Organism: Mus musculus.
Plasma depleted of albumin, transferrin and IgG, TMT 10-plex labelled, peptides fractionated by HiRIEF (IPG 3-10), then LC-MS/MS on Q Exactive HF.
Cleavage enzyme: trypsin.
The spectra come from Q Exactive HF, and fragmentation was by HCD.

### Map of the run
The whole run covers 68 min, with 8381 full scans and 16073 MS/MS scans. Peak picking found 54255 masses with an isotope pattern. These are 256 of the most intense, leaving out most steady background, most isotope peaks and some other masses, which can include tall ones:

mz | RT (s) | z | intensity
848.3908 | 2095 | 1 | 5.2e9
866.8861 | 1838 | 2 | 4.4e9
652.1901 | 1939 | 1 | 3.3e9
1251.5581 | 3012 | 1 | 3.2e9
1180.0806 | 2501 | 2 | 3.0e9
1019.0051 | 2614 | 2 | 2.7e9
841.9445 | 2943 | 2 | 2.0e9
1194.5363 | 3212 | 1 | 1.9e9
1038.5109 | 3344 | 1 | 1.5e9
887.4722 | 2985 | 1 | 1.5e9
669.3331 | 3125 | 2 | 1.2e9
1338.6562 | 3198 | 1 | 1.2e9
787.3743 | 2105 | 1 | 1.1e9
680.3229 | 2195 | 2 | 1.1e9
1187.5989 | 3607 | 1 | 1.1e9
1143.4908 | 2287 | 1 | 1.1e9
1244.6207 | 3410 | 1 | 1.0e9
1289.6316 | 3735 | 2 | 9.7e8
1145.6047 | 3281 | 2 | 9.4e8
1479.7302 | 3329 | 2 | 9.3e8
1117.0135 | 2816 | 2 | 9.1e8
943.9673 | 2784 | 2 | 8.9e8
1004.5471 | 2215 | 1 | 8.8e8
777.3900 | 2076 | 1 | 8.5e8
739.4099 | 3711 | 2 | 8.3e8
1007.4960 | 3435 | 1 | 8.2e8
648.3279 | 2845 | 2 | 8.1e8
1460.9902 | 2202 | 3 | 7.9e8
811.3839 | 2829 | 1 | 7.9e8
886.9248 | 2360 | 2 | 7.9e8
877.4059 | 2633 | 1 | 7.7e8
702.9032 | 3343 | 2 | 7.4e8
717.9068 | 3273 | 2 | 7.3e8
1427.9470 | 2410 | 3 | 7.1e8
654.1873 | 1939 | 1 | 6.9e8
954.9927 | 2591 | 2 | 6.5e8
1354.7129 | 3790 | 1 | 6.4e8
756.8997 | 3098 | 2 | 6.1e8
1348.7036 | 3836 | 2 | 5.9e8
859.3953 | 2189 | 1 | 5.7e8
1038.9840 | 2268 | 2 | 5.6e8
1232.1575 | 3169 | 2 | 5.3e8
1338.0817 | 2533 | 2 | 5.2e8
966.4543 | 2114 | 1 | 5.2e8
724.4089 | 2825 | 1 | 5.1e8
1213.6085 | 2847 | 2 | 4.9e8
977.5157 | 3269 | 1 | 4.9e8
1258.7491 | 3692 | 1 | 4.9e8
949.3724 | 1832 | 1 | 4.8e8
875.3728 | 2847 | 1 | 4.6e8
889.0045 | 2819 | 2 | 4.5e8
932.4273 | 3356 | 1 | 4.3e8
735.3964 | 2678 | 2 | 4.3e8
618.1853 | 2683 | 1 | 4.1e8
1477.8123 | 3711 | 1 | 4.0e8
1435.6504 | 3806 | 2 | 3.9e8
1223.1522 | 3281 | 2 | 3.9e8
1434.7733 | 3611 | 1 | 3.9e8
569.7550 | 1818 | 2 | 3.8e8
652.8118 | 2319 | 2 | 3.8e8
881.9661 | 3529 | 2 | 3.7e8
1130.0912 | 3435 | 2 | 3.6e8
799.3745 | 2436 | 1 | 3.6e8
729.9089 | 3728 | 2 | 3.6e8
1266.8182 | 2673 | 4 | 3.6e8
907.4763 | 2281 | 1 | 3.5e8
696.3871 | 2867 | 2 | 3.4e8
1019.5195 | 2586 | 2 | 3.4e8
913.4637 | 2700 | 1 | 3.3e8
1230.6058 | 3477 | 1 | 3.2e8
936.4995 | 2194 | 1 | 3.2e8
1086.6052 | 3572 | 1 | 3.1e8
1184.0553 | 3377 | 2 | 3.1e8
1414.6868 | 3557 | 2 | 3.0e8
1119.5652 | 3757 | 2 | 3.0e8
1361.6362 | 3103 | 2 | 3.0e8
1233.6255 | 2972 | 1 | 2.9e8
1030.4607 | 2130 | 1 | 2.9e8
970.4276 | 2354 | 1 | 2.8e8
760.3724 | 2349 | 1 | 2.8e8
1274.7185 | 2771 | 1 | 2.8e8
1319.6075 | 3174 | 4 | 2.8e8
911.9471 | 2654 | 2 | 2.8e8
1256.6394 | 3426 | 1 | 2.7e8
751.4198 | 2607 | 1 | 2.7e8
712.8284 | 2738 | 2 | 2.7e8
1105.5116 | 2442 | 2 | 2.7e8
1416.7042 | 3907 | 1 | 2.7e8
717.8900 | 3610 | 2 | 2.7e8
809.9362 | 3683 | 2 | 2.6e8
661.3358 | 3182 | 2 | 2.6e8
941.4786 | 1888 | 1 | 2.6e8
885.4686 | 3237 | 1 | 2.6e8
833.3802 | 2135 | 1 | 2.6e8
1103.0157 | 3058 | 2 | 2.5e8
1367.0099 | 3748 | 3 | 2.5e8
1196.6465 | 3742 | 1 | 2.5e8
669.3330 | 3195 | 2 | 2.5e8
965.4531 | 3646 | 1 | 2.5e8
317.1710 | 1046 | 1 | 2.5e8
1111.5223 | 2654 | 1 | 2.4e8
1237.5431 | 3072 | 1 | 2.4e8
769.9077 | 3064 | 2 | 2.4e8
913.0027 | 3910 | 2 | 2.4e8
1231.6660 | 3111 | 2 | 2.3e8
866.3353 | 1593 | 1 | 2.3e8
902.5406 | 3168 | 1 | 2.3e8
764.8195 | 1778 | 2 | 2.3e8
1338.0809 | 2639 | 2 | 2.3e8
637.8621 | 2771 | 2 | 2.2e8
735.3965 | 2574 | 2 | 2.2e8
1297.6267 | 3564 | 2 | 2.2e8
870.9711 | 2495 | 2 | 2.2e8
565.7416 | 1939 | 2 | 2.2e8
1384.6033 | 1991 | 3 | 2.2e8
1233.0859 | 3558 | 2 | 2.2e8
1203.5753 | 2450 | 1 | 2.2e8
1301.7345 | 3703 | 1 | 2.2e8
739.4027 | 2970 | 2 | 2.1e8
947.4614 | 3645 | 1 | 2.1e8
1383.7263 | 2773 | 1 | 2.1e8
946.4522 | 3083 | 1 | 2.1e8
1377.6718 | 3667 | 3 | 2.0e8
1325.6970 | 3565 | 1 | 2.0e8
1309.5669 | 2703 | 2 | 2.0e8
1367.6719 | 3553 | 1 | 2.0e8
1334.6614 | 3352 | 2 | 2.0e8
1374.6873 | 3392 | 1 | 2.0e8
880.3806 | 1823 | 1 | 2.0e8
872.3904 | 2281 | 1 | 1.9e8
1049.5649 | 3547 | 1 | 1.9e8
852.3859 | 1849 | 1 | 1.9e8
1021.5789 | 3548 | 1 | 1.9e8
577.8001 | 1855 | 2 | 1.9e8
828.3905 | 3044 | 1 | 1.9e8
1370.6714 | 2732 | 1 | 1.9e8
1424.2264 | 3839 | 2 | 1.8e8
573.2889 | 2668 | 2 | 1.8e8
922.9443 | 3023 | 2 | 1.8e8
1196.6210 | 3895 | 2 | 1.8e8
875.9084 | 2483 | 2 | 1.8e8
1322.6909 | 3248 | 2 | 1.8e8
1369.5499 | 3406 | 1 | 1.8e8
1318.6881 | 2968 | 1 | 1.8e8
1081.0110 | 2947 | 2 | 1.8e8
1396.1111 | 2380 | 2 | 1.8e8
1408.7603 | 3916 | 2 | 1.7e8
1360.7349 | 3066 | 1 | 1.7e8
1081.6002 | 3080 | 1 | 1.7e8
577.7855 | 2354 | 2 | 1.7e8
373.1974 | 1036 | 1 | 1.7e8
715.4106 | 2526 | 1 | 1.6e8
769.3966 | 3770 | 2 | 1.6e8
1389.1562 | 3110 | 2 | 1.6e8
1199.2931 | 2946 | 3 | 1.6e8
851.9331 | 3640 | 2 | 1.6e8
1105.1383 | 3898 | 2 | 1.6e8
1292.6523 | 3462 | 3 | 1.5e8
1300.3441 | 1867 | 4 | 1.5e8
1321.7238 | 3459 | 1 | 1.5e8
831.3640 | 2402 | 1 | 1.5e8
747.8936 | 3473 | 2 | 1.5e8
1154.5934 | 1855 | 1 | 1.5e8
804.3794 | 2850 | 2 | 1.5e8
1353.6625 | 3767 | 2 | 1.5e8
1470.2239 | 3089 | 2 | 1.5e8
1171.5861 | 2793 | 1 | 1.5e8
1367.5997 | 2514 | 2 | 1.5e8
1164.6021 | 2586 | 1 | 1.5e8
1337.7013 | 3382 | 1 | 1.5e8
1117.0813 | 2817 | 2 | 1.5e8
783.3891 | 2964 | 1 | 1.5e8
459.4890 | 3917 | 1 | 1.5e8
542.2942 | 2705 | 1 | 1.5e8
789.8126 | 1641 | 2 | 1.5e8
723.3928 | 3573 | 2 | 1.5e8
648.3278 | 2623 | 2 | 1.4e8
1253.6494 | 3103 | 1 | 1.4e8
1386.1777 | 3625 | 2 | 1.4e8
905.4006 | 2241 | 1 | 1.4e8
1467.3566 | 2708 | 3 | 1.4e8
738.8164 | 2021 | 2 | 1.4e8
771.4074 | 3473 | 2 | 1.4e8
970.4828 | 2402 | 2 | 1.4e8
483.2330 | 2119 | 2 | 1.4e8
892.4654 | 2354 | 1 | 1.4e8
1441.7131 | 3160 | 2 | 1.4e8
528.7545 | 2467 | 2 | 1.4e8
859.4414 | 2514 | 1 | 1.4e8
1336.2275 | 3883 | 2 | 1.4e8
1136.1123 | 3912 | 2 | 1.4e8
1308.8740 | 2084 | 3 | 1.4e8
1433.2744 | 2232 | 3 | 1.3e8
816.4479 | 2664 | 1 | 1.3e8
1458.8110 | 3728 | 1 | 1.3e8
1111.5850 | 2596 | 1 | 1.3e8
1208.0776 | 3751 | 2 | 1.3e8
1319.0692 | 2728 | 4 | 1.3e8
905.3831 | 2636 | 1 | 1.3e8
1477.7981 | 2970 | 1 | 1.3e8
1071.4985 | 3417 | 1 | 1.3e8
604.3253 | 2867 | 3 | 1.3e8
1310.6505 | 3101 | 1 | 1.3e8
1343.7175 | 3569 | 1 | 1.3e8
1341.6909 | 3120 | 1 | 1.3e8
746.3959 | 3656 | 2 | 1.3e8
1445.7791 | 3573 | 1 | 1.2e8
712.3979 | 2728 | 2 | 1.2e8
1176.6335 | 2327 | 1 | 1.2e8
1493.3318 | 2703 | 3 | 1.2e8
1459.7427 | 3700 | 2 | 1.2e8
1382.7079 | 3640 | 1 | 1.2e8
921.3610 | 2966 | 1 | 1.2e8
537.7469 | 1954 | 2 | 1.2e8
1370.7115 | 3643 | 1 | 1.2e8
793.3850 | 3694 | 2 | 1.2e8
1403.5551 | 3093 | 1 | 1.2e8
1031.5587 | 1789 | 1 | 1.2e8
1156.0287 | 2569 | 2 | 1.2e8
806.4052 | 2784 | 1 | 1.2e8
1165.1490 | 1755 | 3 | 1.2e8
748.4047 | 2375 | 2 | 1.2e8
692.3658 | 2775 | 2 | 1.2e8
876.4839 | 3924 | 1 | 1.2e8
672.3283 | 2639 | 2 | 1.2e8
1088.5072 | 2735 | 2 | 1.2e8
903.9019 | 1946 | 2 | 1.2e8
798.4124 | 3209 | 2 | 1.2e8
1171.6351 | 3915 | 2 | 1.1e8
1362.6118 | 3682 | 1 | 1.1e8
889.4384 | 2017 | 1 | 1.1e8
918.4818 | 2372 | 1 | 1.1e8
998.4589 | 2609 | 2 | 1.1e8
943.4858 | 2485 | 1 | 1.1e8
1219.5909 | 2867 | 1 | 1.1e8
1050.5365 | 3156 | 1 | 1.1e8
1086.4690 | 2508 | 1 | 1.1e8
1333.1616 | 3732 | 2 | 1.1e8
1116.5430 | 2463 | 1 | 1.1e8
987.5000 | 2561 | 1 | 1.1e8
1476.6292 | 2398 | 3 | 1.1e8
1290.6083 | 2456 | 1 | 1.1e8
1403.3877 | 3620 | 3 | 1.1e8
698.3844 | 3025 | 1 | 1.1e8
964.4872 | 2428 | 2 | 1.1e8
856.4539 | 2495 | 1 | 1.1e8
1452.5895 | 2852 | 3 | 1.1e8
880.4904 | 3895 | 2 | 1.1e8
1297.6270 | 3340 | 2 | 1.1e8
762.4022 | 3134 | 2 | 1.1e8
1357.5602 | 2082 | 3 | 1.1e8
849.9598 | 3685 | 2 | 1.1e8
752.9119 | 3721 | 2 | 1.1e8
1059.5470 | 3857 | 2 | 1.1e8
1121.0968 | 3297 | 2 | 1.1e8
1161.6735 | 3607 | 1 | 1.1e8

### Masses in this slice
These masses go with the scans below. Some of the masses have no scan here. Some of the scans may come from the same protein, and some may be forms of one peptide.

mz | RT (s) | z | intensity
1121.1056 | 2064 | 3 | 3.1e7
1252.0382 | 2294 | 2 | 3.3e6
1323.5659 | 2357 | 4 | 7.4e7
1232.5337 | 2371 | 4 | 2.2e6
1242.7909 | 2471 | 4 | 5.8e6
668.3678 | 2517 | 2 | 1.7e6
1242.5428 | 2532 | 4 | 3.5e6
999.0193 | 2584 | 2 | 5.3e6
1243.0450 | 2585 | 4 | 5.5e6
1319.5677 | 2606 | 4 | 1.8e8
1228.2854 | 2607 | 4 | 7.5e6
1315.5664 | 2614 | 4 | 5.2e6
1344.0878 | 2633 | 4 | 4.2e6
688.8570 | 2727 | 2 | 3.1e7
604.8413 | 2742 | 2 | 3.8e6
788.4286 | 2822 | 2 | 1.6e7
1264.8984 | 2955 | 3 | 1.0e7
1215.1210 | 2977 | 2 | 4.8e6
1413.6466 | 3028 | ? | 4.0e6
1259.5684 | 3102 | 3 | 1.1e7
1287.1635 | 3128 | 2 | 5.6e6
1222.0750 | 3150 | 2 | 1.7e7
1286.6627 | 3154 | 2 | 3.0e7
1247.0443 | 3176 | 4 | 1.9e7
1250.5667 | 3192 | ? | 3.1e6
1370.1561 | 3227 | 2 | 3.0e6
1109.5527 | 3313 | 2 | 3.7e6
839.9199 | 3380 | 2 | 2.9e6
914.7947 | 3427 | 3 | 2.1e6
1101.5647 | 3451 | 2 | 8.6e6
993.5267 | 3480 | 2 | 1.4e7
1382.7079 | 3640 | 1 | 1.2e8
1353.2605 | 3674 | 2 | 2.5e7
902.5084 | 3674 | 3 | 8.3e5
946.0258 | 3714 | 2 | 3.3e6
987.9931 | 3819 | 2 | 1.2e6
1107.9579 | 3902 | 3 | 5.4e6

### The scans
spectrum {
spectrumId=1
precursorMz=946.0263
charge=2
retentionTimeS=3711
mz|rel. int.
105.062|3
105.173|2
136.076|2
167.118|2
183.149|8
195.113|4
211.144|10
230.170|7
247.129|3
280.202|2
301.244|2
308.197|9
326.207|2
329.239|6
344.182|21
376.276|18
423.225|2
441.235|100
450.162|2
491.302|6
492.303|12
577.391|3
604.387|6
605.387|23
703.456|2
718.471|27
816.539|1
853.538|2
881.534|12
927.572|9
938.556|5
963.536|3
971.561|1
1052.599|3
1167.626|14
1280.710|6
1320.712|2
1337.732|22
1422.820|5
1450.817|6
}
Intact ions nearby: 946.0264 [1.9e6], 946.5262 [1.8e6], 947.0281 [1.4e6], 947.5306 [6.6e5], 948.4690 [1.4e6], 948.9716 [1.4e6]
Sequence: (tmt)-VYIIYGNDLGLPPID (confidence 99%)
From: Phosphatidylinositol-glycan-specific phospholipase D (Gpld1, O70362)
Fragment ions: 136.076 immonium Y, 167.118 PP-CO internal, 183.149 LP-CO internal, 195.113 PP internal, 211.144 LP internal, 230.170 whole tag, 247.129 y2, 301.244 a1, 308.197 LPP internal, 329.239 b1, 344.182 y3, 423.225 y4-H2O, 441.235 y4, 450.162 YGND internal, 492.303 b2, 577.391 a3, 605.387 b3, 718.471 b4, 853.538 a5, 881.534 b5, 938.556 b6, 1052.599 b7, 1167.626 b8, 1280.710 b9, 1320.712 b10-NH3, 1337.732 b10, 1422.820 a11, 1450.817 b11

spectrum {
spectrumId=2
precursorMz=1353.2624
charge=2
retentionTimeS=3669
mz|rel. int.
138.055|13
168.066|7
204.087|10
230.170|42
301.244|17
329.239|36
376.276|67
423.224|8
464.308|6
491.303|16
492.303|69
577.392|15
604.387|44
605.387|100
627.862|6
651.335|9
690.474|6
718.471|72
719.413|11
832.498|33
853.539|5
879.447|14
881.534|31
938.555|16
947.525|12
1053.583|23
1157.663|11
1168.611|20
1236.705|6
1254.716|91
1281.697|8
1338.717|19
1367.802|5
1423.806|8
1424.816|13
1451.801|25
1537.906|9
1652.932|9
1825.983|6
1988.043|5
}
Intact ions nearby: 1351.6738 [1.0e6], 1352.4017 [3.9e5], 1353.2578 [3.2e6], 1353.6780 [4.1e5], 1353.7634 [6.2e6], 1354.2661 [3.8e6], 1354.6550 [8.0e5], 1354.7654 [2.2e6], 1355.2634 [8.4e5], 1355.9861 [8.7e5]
Against scan 1, the neutral mass is about 814.47 Da heavier. Shared peaks include that scan's b1, b2, b3, b4, b5 and b6.
Sequence: (tmt)-VYIIYGN(deam)DLGLPPIDLDLDK(tmt) (confidence 99%)
From: Phosphatidylinositol-glycan-specific phospholipase D (Gpld1, O70362) (or a close relative)
Fragment ions: 230.170 whole tag, 301.244 a1, 329.239 b1, 376.276 y1, 423.224 PPID internal, 464.308 a2, 491.303 y2, 492.303 b2, 577.392 a3, 604.387 y3, 605.387 b3, 651.335 PPIDLD internal, 690.474 a4, 718.471 b4, 719.413 y4, 832.498 y5, 853.539 a5, 881.534 b5, 938.555 b6, 947.525 y6, 1053.583 b7, 1157.663 y8, 1168.611 b8, 1236.705 y9-H2O, 1254.716 y9, 1281.697 b9, 1338.717 b10, 1367.802 y10, 1423.806 a11, 1424.816 y11, 1451.801 b11, 1537.906 y12, 1652.932 y13, 1988.043 y16

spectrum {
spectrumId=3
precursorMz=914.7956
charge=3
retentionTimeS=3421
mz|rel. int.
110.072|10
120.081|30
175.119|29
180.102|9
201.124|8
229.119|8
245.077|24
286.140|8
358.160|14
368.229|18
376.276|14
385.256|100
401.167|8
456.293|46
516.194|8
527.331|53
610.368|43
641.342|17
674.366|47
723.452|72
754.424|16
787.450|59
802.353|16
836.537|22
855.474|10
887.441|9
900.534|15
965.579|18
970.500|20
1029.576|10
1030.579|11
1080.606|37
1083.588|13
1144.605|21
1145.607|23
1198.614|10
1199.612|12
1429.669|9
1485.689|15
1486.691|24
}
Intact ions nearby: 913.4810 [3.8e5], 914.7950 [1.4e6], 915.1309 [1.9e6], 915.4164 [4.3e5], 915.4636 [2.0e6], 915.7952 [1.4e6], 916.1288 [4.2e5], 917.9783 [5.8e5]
Sequence: FGSVLHLTDLDDDGLDEIIM(ox)AAPLR (confidence 99%)
From: Phosphatidylinositol-glycan-specific phospholipase D (Gpld1, O70362)
Fragment ions: 110.072 immonium H, 120.081 immonium F, 175.119 y1, 201.124 DL-CO internal, 229.119 DL internal, 245.077 DE internal, 286.140 DGL internal, 358.160 LDE internal, 368.229 y3-NH3, 385.256 y3, 401.167 DDGL internal, 456.293 y4, 527.331 y5, 610.368 y6-CH4SO, 641.342 b6, 674.366 y6, 723.452 y7-CH4SO, 754.424 b7, 787.450 y7, 836.537 y8-CH4SO, 855.474 b8, 900.534 y8, 965.579 y9-CH4SO, 970.500 b9, 1029.576 y9, 1030.579 y9 isotope, 1080.606 y10-CH4SO, 1083.588 b10, 1144.605 y10, 1145.607 y10 isotope, 1198.614 b11, 1199.612 b11 isotope, 1485.689 b14, 1486.691 b14 isotope

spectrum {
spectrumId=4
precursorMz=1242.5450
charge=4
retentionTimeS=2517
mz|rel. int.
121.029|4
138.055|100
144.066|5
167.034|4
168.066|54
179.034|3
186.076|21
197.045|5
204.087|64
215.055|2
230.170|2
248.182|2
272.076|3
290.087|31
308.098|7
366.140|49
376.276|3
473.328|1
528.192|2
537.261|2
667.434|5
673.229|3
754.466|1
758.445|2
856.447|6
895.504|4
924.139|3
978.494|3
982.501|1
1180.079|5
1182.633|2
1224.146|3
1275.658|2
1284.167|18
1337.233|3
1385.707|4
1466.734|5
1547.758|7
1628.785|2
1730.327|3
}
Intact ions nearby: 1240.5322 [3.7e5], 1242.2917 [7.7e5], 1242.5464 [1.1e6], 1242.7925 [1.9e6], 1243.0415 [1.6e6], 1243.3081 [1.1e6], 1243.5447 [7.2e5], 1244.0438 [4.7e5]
Sequence: none found

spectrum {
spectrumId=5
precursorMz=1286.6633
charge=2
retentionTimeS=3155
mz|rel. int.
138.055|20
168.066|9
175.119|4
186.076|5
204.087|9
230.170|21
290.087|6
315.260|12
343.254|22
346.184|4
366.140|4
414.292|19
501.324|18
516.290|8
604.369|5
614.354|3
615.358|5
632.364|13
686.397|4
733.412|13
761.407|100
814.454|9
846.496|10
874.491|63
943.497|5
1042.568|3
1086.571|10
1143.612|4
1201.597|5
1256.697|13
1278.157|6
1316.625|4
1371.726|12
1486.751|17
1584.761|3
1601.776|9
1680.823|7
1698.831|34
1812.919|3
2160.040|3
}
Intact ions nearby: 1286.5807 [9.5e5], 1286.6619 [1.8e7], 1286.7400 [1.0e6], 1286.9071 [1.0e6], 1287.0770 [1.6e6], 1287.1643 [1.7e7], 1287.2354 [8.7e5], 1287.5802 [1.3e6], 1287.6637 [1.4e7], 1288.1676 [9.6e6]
Sequence: (tmt)-IASMEIPN(deam)DDITVEQAVGLGNR (confidence 99%)
From: Leukemia inhibitory factor receptor (Lifr, P42703)
Fragment ions: 175.119 y1, 230.170 whole tag, 315.260 a1, 343.254 b1, 346.184 y3, 414.292 b2, 501.324 b3, 516.290 y5, 604.369 a4, 614.354 b4-H2O, 615.358 y6, 632.364 b4, 686.397 y7, 733.412 a5, 761.407 b5, 814.454 y8, 846.496 a6, 874.491 b6, 943.497 y9, 1042.568 y10, 1086.571 b8, 1143.612 y11, 1201.597 b9, 1256.697 y12, 1278.157 p-NH3++, 1316.625 b10, 1371.726 y13, 1486.751 y14, 1584.761 y15-NH3, 1601.776 y15, 1680.823 y16-H2O, 1698.831 y16

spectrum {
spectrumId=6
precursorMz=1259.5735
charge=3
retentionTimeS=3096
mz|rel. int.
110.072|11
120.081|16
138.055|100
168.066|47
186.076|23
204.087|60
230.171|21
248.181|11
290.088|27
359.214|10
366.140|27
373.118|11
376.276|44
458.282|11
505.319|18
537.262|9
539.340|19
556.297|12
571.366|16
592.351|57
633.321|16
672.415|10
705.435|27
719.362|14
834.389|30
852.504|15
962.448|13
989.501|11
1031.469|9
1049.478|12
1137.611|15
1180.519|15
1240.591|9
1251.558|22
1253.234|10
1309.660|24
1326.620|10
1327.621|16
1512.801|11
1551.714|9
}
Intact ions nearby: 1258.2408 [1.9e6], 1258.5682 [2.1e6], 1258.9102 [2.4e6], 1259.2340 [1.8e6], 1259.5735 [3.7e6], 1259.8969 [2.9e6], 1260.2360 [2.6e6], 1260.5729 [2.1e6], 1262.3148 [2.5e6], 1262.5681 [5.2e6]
Sequence: (tmt)-YYYN(deam)GASMAC(cam)ETFQYGGC(cam)LGNGNNFISEK(tmt) selected as M+2 (confidence 90%)
From: Protein AMBP (Ambp, Q07456)
Fragment ions: 120.081 immonium F, 230.171 whole tag, 376.276 y1, 505.319 y2, 556.297 b2, 592.351 y3, 705.435 y4, 719.362 b3, 834.389 b4, 852.504 y5, 962.448 b6, 1031.469 b7-H2O, 1049.478 b7, 1137.611 y8, 1180.519 b8, 1251.558 b9, 1253.234 p-NH3+++

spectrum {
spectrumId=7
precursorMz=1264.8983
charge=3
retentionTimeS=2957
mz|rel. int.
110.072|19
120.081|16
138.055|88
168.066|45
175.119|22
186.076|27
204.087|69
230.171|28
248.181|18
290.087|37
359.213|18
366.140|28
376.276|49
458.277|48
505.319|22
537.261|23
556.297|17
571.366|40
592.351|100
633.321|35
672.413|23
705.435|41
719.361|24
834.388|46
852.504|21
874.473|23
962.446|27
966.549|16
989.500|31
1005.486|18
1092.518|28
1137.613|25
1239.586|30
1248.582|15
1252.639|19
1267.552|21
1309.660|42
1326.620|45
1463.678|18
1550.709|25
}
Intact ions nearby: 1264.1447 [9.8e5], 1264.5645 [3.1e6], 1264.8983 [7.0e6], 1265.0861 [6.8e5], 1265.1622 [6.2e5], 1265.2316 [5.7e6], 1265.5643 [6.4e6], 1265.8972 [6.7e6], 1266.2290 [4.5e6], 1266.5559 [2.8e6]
Sequence: (tmt)-YYYN(deam)GASM(ox)AC(cam)ETFQYGGC(cam)LGNGNNFISEK(tmt) selected as M+2 (confidence 85%)
From: Protein AMBP (Ambp, Q07456)
Fragment ions: 120.081 immonium F, 230.171 whole tag, 376.276 y1, 505.319 y2, 556.297 b2, 592.351 y3, 705.435 y4, 719.361 b3, 834.388 b4, 852.504 y5, 962.446 b6, 966.549 y6, 1137.613 y8, 1267.552 b9

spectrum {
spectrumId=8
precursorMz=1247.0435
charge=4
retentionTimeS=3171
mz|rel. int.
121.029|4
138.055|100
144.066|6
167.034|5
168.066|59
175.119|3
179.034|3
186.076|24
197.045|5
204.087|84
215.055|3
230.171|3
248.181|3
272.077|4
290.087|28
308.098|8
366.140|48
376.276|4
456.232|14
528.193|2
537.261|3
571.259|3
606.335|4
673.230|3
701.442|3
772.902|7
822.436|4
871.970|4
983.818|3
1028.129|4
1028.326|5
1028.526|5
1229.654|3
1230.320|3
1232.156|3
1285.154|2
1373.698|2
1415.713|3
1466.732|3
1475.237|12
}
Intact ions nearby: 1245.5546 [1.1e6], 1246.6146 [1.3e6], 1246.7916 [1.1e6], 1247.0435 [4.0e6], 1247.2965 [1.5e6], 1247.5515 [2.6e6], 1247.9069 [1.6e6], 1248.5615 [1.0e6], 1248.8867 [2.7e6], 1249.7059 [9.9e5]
Sequence: (tmt)-TLGISPFHEFADVVFTAN(HexNAc4Hex5NeuGc2)DSGHR selected as M+2 (confidence 90%)
From: Transthyretin (Ttr, P07309)
Fragment ions: 138.055 HexNAc fragment oxonium, 144.066 HexNAc fragment oxonium, 168.066 HexNAc-2H2O oxonium, 175.119 y1, 186.076 HexNAc-H2O oxonium, 204.087 HexNAc oxonium, 230.171 whole tag, 290.087 NeuGc-H2O oxonium, 308.098 NeuGc oxonium, 366.140 HexHexNAc oxonium, 456.232 y4, 528.193 Hex2HexNAc oxonium, 571.259 y5, 606.335 b9++, 701.442 b5, 772.902 b12++, 822.436 b13++, 871.970 b14++, 983.818 Y1+++, 1373.698 Y0++, 1475.237 Y1++

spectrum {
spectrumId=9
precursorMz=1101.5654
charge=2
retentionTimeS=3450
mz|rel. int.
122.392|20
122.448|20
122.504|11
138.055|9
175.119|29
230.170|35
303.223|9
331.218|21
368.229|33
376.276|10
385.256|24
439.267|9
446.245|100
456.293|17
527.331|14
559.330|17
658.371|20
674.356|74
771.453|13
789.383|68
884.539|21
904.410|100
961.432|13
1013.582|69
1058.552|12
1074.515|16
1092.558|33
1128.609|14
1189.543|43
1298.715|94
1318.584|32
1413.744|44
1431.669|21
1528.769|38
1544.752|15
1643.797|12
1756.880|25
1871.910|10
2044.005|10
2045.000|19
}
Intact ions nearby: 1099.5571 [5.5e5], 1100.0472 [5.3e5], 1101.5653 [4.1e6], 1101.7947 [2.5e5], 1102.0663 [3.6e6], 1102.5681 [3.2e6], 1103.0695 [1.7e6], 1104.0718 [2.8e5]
Against scan 3, this peptide measures about 540.25 Da lighter. Shared peaks include that scan's y1, y3, y4 and y5.
Sequence: (tmt)-TDLDDDGLDEIIMAAPLR (confidence 99%)
From: Phosphatidylinositol-glycan-specific phospholipase D (Gpld1, O70362)
Fragment ions: 175.119 y1, 230.170 whole tag, 303.223 a1, 331.218 b1, 368.229 y3-NH3, 385.256 y3, 439.267 y4-NH3, 446.245 b2, 456.293 y4, 527.331 y5, 559.330 b3, 658.371 y6, 674.356 b4, 771.453 y7, 789.383 b5, 884.539 y8, 904.410 b6, 961.432 b7, 1013.582 y9, 1074.515 b8, 1092.558 p-H2O++, 1128.609 y10, 1189.543 b9, 1298.715 y12, 1318.584 b10, 1413.744 y13, 1431.669 b11, 1528.769 y14, 1544.752 b12, 1643.797 y15, 1756.880 y16, 1871.910 y17

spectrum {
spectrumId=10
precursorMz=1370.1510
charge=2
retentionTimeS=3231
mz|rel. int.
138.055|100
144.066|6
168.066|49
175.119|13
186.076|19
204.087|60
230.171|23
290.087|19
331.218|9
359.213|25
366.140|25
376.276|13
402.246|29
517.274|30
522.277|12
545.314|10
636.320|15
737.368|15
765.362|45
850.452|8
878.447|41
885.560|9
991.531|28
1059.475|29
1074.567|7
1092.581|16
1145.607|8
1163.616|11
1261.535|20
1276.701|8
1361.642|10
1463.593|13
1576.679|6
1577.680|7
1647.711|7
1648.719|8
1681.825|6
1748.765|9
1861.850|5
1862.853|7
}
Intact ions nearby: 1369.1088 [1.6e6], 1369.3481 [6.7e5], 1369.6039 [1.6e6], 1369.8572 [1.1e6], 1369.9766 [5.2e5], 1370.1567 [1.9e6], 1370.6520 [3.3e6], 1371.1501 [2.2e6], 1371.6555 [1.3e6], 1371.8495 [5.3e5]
Sequence: (tmt)-EYNELLTAISDSDYYTDDINR (confidence 99%)
From: Exostosin-2 (Ext2, P70428)
Fragment ions: 175.119 y1, 230.171 whole tag, 331.218 a1, 359.213 b1, 402.246 y3, 517.274 y4, 522.277 b2, 636.320 b3, 737.368 a4, 765.362 b4, 850.452 a5, 878.447 b5, 991.531 b6, 1059.475 y8, 1074.567 b7-H2O, 1092.581 b7, 1145.607 b8-H2O, 1163.616 b8, 1261.535 y10, 1276.701 b9, 1361.642 p-NH3++, 1463.593 y12, 1576.679 y13, 1577.680 y13 isotope, 1647.711 y14, 1648.719 y14 isotope, 1748.765 y15, 1861.850 y16, 1862.853 y16 isotope

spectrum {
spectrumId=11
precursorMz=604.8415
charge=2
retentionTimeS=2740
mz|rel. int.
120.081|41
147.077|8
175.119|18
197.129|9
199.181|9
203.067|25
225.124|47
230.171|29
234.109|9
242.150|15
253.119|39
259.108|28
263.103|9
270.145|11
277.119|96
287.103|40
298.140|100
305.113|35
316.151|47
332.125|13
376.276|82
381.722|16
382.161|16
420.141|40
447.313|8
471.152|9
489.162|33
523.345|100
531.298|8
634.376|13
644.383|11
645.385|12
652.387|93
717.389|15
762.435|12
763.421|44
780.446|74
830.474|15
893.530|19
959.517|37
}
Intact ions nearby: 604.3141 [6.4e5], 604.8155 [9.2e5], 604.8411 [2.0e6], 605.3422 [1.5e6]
Sequence: DSLLQEFK(tmt) (confidence 99%)
From: Protein AMBP (Ambp, Q07456)
Fragment ions: 120.081 immonium F, 203.067 b2, 230.171 whole tag, 242.150 LQ internal, 259.108 EF-H2O internal, 277.119 EF internal, 298.140 b3-H2O, 316.151 b3, 376.276 y1, 381.722 y4-H2O++, 523.345 y2, 634.376 y3-H2O, 652.387 y3, 762.435 y4-H2O, 763.421 y4-NH3, 780.446 y4, 893.530 y5

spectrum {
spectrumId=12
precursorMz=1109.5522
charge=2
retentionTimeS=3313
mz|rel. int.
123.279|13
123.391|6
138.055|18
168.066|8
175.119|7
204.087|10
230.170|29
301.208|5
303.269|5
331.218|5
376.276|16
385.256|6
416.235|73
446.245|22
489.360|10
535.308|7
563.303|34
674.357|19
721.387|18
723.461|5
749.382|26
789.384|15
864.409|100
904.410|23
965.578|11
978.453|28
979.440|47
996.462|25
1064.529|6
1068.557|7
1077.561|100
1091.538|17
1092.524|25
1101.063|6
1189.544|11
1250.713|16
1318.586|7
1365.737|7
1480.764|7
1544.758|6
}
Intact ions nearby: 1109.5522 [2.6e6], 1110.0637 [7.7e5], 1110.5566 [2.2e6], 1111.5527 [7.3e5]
Relative to scan 9, this peptide measures about 15.97 Da heavier. Shared peaks include that scan's b4, b5, b6, b9, b10, b12, y1 and y3.
Sequence: (tmt)-TDLDDDGLDEIIM(ox)AAPLR (confidence 90%)
From: Phosphatidylinositol-glycan-specific phospholipase D (Gpld1, O70362)
Fragment ions: 175.119 y1, 230.170 whole tag, 331.218 b1, 385.256 y3, 446.245 b2, 674.357 b4, 789.384 b5, 904.410 b6, 965.578 y9-CH4SO, 1077.561 p-CH4SO++, 1189.544 b9, 1250.713 y12-CH4SO, 1318.586 b10, 1365.737 y13-CH4SO, 1480.764 y14-CH4SO, 1544.758 b12

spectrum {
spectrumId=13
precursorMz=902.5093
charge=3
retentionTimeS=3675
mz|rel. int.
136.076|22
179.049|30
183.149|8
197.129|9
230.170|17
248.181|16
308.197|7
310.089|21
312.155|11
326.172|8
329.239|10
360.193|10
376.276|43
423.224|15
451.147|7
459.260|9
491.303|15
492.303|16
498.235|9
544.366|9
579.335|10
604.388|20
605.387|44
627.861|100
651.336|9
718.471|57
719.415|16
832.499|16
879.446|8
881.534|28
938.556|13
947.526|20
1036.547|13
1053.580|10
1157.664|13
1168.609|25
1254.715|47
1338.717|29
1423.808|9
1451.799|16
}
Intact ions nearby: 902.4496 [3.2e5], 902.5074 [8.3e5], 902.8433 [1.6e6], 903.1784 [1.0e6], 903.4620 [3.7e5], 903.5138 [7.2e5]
The same neutral mass as scan 2, in a different charge state and at about the same time. The peaks in common include scan 2's y1, y2, y3, y4, y5, y6, y8 and y9.
Sequence: (tmt)-VYIIYGN(deam)DLGLPPIDLDLDK(tmt) (confidence 99%)
From: Phosphatidylinositol-glycan-specific phospholipase D (Gpld1, O70362) (or a close relative)
Fragment ions: 136.076 immonium Y, 230.170 whole tag, 308.197 LPP internal, 326.172 PID internal, 329.239 b1, 376.276 y1, 423.224 PPID internal, 451.147 YGN(deam)D internal, 491.303 y2, 492.303 b2, 579.335 y8++, 604.388 y3, 605.387 b3, 627.861 y9++, 651.336 PPIDLD internal, 718.471 b4, 719.415 y4, 832.499 y5, 881.534 b5, 938.556 b6, 947.526 y6, 1036.547 b7-NH3, 1053.580 b7, 1157.664 y8, 1168.609 b8, 1254.715 y9, 1338.717 b10, 1423.808 a11, 1451.799 b11

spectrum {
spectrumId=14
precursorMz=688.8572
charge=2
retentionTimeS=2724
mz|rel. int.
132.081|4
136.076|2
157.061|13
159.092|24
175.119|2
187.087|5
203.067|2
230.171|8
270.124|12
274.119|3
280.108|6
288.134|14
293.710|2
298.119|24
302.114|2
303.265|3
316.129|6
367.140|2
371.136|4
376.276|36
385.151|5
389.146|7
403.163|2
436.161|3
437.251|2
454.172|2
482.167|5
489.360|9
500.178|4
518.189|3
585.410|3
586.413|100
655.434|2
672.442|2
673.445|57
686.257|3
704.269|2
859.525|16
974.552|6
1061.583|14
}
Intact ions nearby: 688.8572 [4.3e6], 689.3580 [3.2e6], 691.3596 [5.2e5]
Sequence: EWSDWSPLK(tmt) (confidence 99%)
From: Leukemia inhibitory factor receptor (Lifr, P42703)
Fragment ions: 159.092 immonium W, 203.067 SD internal, 230.171 whole tag, 274.119 WS internal, 288.134 a2, 298.119 b2-H2O, 302.114 DW internal, 316.129 b2, 371.136 WSD-H2O internal, 376.276 y1, 385.151 b3-H2O, 389.146 WSD internal, 403.163 b3, 489.360 y2, 500.178 b4-H2O, 518.189 b4, 586.413 y3, 655.434 y4-H2O, 673.445 y4, 686.257 b5-H2O, 704.269 b5, 859.525 y5, 974.552 y6, 1061.583 y7

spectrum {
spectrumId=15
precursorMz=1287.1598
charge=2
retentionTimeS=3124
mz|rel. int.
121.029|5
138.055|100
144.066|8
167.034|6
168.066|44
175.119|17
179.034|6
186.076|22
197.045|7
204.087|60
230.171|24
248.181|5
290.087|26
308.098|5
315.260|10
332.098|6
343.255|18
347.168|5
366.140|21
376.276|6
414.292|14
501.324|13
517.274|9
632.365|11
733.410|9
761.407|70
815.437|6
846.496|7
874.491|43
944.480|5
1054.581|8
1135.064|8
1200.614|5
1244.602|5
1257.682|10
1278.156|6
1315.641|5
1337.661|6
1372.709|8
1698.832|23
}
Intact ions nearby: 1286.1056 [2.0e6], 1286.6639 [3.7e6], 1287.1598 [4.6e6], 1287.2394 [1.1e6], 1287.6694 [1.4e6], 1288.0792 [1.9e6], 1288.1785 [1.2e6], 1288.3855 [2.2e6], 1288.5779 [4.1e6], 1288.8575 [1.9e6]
Sequence: (tmt)-IASMEIPNDDITVEQAVGLGN(deam)R selected as M+1 (confidence 90%)
From: Leukemia inhibitory factor receptor (Lifr, P42703)
Fragment ions: 175.119 y1, 230.171 whole tag, 315.260 a1, 343.255 b1, 347.168 y3, 414.292 b2, 501.324 b3, 517.274 y5, 632.365 b4, 733.410 a5, 761.407 b5, 815.437 y8, 846.496 a6, 874.491 b6, 944.480 y9, 1200.614 b9, 1257.682 y12, 1278.156 p-NH3++, 1315.641 b10, 1372.709 y13, 1698.832 y16

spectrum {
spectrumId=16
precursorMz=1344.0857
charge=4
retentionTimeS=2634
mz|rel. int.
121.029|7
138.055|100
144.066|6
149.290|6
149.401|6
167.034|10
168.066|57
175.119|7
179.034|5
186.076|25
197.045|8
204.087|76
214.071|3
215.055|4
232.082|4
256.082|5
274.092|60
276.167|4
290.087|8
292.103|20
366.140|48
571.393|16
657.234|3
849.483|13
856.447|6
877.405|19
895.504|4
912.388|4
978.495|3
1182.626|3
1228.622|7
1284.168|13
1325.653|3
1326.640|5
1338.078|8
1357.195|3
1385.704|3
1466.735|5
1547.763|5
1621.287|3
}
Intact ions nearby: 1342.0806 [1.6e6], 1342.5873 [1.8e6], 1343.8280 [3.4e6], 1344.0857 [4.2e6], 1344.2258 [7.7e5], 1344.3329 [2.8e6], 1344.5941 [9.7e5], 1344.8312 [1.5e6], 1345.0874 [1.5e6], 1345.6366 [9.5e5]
Sequence: no peptide assigned

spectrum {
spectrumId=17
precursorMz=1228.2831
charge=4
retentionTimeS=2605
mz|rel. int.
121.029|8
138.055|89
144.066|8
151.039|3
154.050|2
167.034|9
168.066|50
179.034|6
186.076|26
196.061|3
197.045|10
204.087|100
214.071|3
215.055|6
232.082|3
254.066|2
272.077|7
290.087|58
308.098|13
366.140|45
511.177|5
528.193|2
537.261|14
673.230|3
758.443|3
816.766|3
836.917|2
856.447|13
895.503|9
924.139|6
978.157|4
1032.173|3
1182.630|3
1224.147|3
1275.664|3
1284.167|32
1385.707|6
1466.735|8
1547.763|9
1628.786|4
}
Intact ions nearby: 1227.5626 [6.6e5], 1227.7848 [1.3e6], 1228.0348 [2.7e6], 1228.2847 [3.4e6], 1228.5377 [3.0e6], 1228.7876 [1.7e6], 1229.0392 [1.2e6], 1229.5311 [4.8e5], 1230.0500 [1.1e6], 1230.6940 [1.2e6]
Sequence: no reliable match

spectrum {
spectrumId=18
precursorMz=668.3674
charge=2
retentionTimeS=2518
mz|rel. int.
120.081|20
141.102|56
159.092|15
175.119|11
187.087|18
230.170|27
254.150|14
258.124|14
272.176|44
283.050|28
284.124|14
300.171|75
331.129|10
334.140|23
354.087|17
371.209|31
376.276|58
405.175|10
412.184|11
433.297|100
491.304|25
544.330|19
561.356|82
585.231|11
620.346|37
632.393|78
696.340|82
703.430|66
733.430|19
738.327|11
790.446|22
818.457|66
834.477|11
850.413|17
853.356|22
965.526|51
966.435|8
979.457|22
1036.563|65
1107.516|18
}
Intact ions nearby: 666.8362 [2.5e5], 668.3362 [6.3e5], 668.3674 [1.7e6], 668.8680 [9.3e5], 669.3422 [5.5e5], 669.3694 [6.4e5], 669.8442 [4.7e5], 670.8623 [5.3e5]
Sequence: LWAFDAAQGK(tmt) (confidence 99%)
From: Protein AMBP (Ambp, Q07456)
Fragment ions: 120.081 immonium F, 159.092 immonium W, 230.170 whole tag, 258.124 WA internal, 272.176 a2, 300.171 b2, 334.140 AFD internal, 371.209 b3, 376.276 y1, 405.175 AFDA internal, 433.297 y2, 544.330 y3-NH3, 561.356 y3, 632.393 y4, 703.430 y5, 818.457 y6, 965.526 y7, 1036.563 y8

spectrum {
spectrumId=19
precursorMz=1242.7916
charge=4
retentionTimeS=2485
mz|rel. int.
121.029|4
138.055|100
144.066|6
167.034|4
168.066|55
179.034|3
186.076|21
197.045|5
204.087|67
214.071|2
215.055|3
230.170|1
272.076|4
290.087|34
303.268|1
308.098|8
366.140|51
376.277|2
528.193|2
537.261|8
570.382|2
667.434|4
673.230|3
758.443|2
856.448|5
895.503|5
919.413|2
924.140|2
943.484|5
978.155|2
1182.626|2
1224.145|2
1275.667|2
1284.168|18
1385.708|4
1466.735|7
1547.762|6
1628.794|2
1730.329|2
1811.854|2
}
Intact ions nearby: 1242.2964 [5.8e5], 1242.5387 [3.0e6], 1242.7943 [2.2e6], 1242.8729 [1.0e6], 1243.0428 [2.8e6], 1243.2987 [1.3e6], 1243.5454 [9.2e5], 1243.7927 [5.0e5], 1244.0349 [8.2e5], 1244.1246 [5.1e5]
Sequence: no reliable match

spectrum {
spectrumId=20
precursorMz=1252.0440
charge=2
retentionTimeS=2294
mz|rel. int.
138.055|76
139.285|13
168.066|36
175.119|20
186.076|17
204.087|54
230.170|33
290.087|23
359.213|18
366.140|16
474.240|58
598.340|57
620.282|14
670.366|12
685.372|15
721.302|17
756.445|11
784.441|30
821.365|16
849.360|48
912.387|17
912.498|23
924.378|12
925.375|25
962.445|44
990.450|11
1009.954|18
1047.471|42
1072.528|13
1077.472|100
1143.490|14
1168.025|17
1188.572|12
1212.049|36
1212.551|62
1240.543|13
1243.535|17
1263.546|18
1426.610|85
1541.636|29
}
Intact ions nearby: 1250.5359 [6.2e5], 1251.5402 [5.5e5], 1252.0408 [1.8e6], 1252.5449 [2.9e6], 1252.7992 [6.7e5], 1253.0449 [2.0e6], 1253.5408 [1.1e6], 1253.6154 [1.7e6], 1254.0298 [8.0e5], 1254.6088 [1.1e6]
Sequence: (tmt)-EDSC(cam)QLN(deam)YSEGPC(cam)LGMQER (confidence 99%)
From: Protein AMBP (Ambp, Q07456)
Fragment ions: 175.119 y1, 230.170 whole tag, 359.213 b1, 474.240 b2, 620.282 y5, 721.302 b4, 821.365 a5, 849.360 b5, 962.445 b6, 990.450 y8, 1047.471 y9, 1077.472 b7, 1240.543 b8, 1243.535 p-NH3++, 1263.546 y11, 1426.610 y12, 1541.636 y13

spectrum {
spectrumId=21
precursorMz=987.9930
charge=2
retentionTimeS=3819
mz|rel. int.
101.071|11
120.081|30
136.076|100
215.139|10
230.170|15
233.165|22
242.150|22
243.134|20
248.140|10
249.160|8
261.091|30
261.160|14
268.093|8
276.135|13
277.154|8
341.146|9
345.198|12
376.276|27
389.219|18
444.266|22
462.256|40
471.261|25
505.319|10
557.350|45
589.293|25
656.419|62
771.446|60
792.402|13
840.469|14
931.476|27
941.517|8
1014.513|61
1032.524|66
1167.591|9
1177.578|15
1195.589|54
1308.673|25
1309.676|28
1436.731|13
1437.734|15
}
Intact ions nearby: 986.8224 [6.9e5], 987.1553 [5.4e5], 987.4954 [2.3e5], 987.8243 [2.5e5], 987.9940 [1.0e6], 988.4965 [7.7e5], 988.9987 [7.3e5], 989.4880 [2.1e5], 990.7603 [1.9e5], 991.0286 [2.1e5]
Sequence: (tmt)-DVLVDC(cam)TYLQFLEM (confidence 99%)
From: Phosphatidylinositol-glycan-specific phospholipase D (Gpld1, O70362)
Fragment ions: 101.071 immonium Q, 120.081 immonium F, 136.076 immonium Y, 215.139 LE-CO internal, 230.170 whole tag, 233.165 FL-CO internal, 242.150 LQ internal, 243.134 LE internal, 248.140 QF-CO internal, 249.160 YL-CO internal, 261.091 y2-H2O, 261.160 FL internal, 276.135 QF internal, 277.154 YL internal, 345.198 b1, 389.219 LQF internal, 444.266 b2, 557.350 b3, 656.419 b4, 771.446 b5, 931.476 b6, 1014.513 b7-H2O, 1032.524 b7, 1167.591 a8, 1177.578 b8-H2O, 1195.589 b8, 1308.673 b9, 1309.676 b9 isotope, 1436.731 b10, 1437.734 b10 isotope

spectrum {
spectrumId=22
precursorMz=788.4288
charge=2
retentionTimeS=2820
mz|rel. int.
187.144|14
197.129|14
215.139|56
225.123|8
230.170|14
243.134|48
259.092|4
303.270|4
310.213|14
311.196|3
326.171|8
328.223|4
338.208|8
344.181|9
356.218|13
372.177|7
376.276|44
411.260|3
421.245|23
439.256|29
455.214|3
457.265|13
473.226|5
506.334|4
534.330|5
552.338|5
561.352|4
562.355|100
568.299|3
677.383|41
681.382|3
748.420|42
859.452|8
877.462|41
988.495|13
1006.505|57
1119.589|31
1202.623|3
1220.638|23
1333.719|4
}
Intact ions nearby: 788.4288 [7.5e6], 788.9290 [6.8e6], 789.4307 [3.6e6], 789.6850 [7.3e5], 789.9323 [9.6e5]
Sequence: ELLTLEEADWK(tmt) (confidence 99%)
From: Phosphatidylinositol-glycan-specific phospholipase D (Gpld1, O70362)
Fragment ions: 215.139 a2, 225.123 b2-H2O, 230.170 whole tag, 243.134 b2, 259.092 EE internal, 326.171 TLE-H2O internal, 328.223 a3, 338.208 b3-H2O, 344.181 TLE internal, 356.218 b3, 372.177 LEE internal, 376.276 y1, 439.256 b4-H2O, 457.265 b4, 473.226 TLEE internal, 552.338 b5-H2O, 562.355 y2, 677.383 y3, 681.382 b6-H2O, 748.420 y4, 859.452 y5-H2O, 877.462 y5, 988.495 y6-H2O, 1006.505 y6, 1119.589 y7, 1202.623 y8-H2O, 1220.638 y8, 1333.719 y9

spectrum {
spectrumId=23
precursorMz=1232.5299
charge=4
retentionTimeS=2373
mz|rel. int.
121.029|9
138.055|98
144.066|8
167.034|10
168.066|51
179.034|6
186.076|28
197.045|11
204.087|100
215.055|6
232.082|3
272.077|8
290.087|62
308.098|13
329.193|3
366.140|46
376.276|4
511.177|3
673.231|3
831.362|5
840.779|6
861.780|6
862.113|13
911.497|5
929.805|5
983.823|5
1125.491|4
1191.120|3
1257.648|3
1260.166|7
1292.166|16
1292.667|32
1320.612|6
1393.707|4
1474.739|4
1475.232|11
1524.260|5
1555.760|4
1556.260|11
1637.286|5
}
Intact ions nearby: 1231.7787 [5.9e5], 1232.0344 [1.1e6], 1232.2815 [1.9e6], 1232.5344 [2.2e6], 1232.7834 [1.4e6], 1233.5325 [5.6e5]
Sequence: unassigned

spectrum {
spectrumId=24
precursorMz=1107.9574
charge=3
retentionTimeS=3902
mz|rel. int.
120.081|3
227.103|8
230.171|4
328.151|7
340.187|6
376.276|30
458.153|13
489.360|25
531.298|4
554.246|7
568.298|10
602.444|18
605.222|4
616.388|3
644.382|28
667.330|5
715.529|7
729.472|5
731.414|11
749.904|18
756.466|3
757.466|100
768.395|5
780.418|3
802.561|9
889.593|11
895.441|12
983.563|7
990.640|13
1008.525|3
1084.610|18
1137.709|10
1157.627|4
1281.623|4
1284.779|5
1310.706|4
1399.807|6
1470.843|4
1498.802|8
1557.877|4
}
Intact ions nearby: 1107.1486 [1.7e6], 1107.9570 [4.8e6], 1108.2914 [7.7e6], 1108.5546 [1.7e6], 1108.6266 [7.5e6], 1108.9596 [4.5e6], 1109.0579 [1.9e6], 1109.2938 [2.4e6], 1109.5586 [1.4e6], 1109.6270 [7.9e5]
Sequence: (tmt)-DVSLIPETPEILDLSADFFTSSLLLK(tmt) (confidence 99%)
From: Leukemia inhibitory factor receptor (Lifr, P42703)
Fragment ions: 120.081 immonium F, 227.103 PE internal, 230.171 whole tag, 328.151 PET internal, 340.187 IPE internal, 376.276 y1, 489.360 y2, 531.298 b3, 554.246 PETPE internal, 568.298 PEILD internal, 602.444 y3, 616.388 a4, 644.382 b4, 667.330 PETPEI internal, 715.529 y4, 729.472 a5, 757.466 b5, 802.561 y5, 889.593 y6, 983.563 b7, 990.640 y7, 1084.610 b8, 1137.709 y8, 1284.779 y9, 1310.706 b10, 1399.807 y10, 1470.843 y11, 1557.877 y12

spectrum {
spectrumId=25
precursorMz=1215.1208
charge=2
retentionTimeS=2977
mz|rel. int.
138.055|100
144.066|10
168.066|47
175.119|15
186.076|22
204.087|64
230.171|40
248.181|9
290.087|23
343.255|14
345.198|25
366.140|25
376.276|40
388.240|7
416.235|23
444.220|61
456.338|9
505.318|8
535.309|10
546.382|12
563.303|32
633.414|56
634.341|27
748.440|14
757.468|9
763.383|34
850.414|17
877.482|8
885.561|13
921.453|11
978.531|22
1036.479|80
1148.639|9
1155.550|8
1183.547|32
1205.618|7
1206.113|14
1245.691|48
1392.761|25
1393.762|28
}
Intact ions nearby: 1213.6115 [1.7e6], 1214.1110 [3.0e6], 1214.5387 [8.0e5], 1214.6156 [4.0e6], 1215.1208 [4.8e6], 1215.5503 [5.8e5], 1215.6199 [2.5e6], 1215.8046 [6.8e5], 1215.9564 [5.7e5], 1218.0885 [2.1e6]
Sequence: (tmt)-DAFAESADFPGITEDSGLK(tmt) selected as M+1 (confidence 99%)
From: Thyroxine-binding globulin (Serpina7, P61939)
Fragment ions: 230.171 whole tag, 345.198 b1, 376.276 y1, 388.240 a2, 416.235 b2, 535.309 a3, 546.382 y3, 563.303 b3, 633.414 y4, 634.341 b4, 748.440 y5, 763.383 b5, 850.414 b6, 877.482 y6, 921.453 b7, 978.531 y7, 1036.479 b8, 1148.639 y9, 1155.550 a9, 1183.547 b9, 1205.618 p-H2O++, 1206.113 p-NH3++, 1245.691 y10, 1392.761 y11, 1393.762 y11 isotope

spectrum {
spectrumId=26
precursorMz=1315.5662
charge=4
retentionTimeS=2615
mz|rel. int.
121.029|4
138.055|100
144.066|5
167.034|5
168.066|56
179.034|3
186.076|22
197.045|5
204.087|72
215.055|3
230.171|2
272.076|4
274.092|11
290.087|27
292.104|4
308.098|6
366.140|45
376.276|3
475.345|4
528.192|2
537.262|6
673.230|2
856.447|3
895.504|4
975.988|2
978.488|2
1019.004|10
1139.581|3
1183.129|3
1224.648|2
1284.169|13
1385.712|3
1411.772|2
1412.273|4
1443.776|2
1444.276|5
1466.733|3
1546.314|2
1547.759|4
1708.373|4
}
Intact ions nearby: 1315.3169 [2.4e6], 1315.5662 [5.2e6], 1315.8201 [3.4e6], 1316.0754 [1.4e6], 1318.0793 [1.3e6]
Sequence: unassigned

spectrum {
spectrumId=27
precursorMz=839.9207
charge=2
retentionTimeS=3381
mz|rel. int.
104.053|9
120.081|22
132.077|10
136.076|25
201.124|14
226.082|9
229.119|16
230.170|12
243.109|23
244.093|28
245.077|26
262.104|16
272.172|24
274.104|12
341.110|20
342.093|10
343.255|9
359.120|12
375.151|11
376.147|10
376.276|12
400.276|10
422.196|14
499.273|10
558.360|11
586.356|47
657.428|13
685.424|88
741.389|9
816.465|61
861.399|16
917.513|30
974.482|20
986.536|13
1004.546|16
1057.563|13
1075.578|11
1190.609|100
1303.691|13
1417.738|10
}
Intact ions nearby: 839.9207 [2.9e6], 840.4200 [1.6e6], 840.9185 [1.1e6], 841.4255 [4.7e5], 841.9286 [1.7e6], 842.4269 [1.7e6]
Sequence: (tmt)-LGWVMTSADLNQD (confidence 99%)
From: Phosphatidylinositol-glycan-specific phospholipase D (Gpld1, O70362)
Fragment ions: 104.053 immonium M, 201.124 DL-CO internal, 229.119 DL internal, 230.170 whole tag, 243.109 NQ internal, 244.093 y2-H2O, 245.077 y2-NH3, 262.104 y2, 274.104 SAD internal, 343.255 b1, 359.120 y3-NH3, 375.151 TSAD internal, 376.147 y3, 400.276 b2, 558.360 a3, 586.356 b3, 657.428 a4, 685.424 b4, 816.465 b5, 917.513 b6, 986.536 b7-H2O, 1004.546 b7, 1057.563 b8-H2O, 1075.578 b8, 1190.609 b9, 1303.691 b10, 1417.738 b11

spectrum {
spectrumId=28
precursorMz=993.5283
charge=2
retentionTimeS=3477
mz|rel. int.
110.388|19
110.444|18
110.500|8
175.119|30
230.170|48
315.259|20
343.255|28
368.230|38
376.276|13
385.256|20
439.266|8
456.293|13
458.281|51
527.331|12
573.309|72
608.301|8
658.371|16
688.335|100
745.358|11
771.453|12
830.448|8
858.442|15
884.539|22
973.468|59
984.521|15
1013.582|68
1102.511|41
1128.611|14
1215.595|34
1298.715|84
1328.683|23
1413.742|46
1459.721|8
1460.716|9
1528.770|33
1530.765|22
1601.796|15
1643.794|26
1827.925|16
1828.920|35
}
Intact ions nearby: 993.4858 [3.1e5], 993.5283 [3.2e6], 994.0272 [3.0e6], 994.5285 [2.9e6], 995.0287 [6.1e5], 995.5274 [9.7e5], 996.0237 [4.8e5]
Compared with scan 9, the neutral mass is about 216.07 Da lighter. The peaks in common include that scan's y7, y8, y9, y10, y12, y13, y14 and y15. Moved by the same mass: scan 9's b3 to 343.255 (b1 here), b4 to 458.281 (b2 here), b5 to 573.309 (b3 here), b6 to 688.335 (b4 here), b7 to 745.358 (b5 here).
Sequence: (tmt)-LDDDGLDEIIMAAPLR (confidence 99%)
From: Phosphatidylinositol-glycan-specific phospholipase D (Gpld1, O70362)
Fragment ions: 175.119 y1, 230.170 whole tag, 315.259 a1, 343.255 b1, 368.230 y3-NH3, 385.256 y3, 439.266 y4-NH3, 456.293 y4, 458.281 b2, 527.331 y5, 573.309 b3, 658.371 y6, 688.335 b4, 745.358 b5, 771.453 y7, 830.448 a6, 858.442 b6, 884.539 y8, 973.468 b7, 984.521 p-H2O++, 1013.582 y9, 1102.511 b8, 1128.611 y10, 1215.595 b9, 1298.715 y12, 1328.683 b10, 1413.742 y13, 1459.721 b11, 1460.716 b11 isotope, 1528.770 y14, 1530.765 b12, 1601.796 b13, 1643.794 y15

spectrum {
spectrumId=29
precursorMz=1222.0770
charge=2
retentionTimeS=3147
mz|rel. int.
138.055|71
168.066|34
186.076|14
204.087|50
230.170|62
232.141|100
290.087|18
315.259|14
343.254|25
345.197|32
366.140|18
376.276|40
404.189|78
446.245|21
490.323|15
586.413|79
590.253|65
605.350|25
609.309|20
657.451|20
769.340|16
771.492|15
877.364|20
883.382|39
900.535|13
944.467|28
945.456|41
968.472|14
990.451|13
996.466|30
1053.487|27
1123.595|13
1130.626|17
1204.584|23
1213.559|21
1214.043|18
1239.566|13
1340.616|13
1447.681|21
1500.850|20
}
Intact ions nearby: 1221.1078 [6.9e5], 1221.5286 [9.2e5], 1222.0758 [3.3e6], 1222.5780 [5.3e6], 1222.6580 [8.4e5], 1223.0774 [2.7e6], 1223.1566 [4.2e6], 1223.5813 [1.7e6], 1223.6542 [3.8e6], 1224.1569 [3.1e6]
Sequence: (tmt)-DTYC(cam)NLGWTLLATDADGDGR (confidence 99%)
From: Phosphatidylinositol-glycan-specific phospholipase D (Gpld1, O70362)
Fragment ions: 230.170 whole tag, 232.141 y2, 345.197 b1, 404.189 y4, 446.245 b2, 590.253 y6, 609.309 b3, 769.340 b4, 877.364 y9, 883.382 b5, 968.472 a6, 990.451 y10, 996.466 b6, 1053.487 b7, 1204.584 y12, 1213.559 p-NH3++, 1239.566 b8, 1340.616 b9, 1447.681 y14

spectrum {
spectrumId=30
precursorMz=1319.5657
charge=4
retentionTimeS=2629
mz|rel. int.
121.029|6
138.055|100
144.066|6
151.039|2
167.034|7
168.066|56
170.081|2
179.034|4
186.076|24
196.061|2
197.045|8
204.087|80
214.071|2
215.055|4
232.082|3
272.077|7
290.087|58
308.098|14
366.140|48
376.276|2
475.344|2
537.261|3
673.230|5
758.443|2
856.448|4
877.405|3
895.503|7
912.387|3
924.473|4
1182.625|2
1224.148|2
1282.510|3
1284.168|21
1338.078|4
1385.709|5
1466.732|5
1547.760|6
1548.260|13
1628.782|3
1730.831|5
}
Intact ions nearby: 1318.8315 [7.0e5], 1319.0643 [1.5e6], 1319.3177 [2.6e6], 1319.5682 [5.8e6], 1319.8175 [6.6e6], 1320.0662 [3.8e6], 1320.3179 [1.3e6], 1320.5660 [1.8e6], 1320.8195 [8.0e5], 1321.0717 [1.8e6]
Sequence: not identified

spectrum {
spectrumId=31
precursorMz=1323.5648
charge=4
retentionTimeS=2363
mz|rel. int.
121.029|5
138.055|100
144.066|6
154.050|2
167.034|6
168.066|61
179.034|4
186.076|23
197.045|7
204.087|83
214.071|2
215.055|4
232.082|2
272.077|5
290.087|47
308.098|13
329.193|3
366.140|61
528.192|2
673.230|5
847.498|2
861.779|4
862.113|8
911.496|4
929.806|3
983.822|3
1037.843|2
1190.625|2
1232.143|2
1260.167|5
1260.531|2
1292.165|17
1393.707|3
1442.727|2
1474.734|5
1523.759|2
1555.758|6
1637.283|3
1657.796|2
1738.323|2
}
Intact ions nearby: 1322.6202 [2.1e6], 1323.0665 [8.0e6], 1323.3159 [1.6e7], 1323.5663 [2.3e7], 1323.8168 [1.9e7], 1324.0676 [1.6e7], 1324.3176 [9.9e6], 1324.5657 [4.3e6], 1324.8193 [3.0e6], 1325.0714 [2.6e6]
Sequence: no reliable match

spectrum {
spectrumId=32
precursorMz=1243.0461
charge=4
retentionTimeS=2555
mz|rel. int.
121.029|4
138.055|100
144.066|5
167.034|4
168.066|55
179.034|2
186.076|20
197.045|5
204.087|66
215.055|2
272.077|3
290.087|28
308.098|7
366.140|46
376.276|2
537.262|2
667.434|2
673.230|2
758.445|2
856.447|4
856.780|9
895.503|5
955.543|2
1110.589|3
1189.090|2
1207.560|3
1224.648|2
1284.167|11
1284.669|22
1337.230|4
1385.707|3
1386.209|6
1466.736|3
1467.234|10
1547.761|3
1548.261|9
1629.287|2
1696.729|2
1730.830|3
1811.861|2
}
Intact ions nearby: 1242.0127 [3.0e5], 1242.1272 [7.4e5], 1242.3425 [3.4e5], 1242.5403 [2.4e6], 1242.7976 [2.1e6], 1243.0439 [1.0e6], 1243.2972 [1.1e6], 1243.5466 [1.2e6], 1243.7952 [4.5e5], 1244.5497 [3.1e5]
Sequence: not identified

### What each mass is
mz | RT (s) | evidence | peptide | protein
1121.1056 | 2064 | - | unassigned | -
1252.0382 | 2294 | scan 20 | (tmt)-EDSC(cam)QLN(deam)YSEGPC(cam)LGMQER | Ambp
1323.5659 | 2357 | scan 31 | unassigned | -
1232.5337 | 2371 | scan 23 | unassigned | -
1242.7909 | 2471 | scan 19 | unassigned | -
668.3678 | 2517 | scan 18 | LWAFDAAQGK(tmt) | Ambp
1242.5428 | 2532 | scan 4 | unassigned | -
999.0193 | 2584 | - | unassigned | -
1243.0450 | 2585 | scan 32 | unassigned | -
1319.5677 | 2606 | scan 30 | unassigned | -
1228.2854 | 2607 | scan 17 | unassigned | -
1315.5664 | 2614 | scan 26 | unassigned | -
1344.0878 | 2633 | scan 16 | unassigned | -
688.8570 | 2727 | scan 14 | EWSDWSPLK(tmt) | Lifr
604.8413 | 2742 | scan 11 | DSLLQEFK(tmt) | Ambp
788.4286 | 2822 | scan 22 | ELLTLEEADWK(tmt) | Gpld1
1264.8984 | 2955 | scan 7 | (tmt)-YYYN(deam)GASM(ox)AC(cam)ETFQYGGC(cam)LGNGNNFISEK(tmt) selected as M+2 | Ambp
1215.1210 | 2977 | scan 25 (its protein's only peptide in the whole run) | (tmt)-DAFAESADFPGITEDSGLK(tmt) selected as M+1 | Serpina7 (rests on one peptide)
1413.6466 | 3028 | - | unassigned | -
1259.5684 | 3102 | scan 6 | (tmt)-YYYN(deam)GASMAC(cam)ETFQYGGC(cam)LGNGNNFISEK(tmt) selected as M+2 | Ambp
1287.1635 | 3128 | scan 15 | (tmt)-IASMEIPNDDITVEQAVGLGN(deam)R selected as M+1 | Lifr
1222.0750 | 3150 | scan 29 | (tmt)-DTYC(cam)NLGWTLLATDADGDGR | Gpld1
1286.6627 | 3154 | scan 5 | (tmt)-IASMEIPN(deam)DDITVEQAVGLGNR | Lifr
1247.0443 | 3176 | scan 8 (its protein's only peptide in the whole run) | (tmt)-TLGISPFHEFADVVFTAN(HexNAc4Hex5NeuGc2)DSGHR selected as M+2 | Ttr (rests on one peptide)
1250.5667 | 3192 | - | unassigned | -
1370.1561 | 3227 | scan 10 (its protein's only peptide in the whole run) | (tmt)-EYNELLTAISDSDYYTDDINR | Ext2 (rests on one peptide)
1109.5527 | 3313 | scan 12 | (tmt)-TDLDDDGLDEIIM(ox)AAPLR | Gpld1
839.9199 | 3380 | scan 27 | (tmt)-LGWVMTSADLNQD | Gpld1
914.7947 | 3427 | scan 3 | FGSVLHLTDLDDDGLDEIIM(ox)AAPLR | Gpld1
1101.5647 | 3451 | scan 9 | (tmt)-TDLDDDGLDEIIMAAPLR | Gpld1
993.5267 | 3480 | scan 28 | (tmt)-LDDDGLDEIIMAAPLR | Gpld1
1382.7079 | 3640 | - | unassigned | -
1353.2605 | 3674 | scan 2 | (tmt)-VYIIYGN(deam)DLGLPPIDLDLDK(tmt) | Gpld1 (or a close relative)
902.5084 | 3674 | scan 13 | (tmt)-VYIIYGN(deam)DLGLPPIDLDLDK(tmt) | Gpld1 (or a close relative)
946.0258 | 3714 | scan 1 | (tmt)-VYIIYGNDLGLPPID | Gpld1
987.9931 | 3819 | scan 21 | (tmt)-DVLVDC(cam)TYLQFLEM | Gpld1
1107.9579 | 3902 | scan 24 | (tmt)-DVSLIPETPEILDLSADFFTSSLLLK(tmt) | Lifr

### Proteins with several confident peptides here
- Scans 1, 2, 3, 9, 12, 13, 21, 22, 27, 28 and 29: 9 peptides of Phosphatidylinositol-glycan-specific phospholipase D (Gpld1, O70362). These scans cover residues 201-214, 378-390, 413-432, 503-522, 555-565 and 715-739 of its 837 residues. 1 of the peptides could also come from a close relative.
- Scans 5, 14, 15 and 24: 3 peptides of Leukemia inhibitory factor receptor (Lifr, P42703). These scans cover residues 126-151, 229-237 and 616-637 of its 1092 residues.
- Scans 6, 7, 11, 18 and 20: 4 peptides of Protein AMBP (Ambp, Q07456). These scans cover residues 158-165, 227-274 and 301-310 of its 349 residues.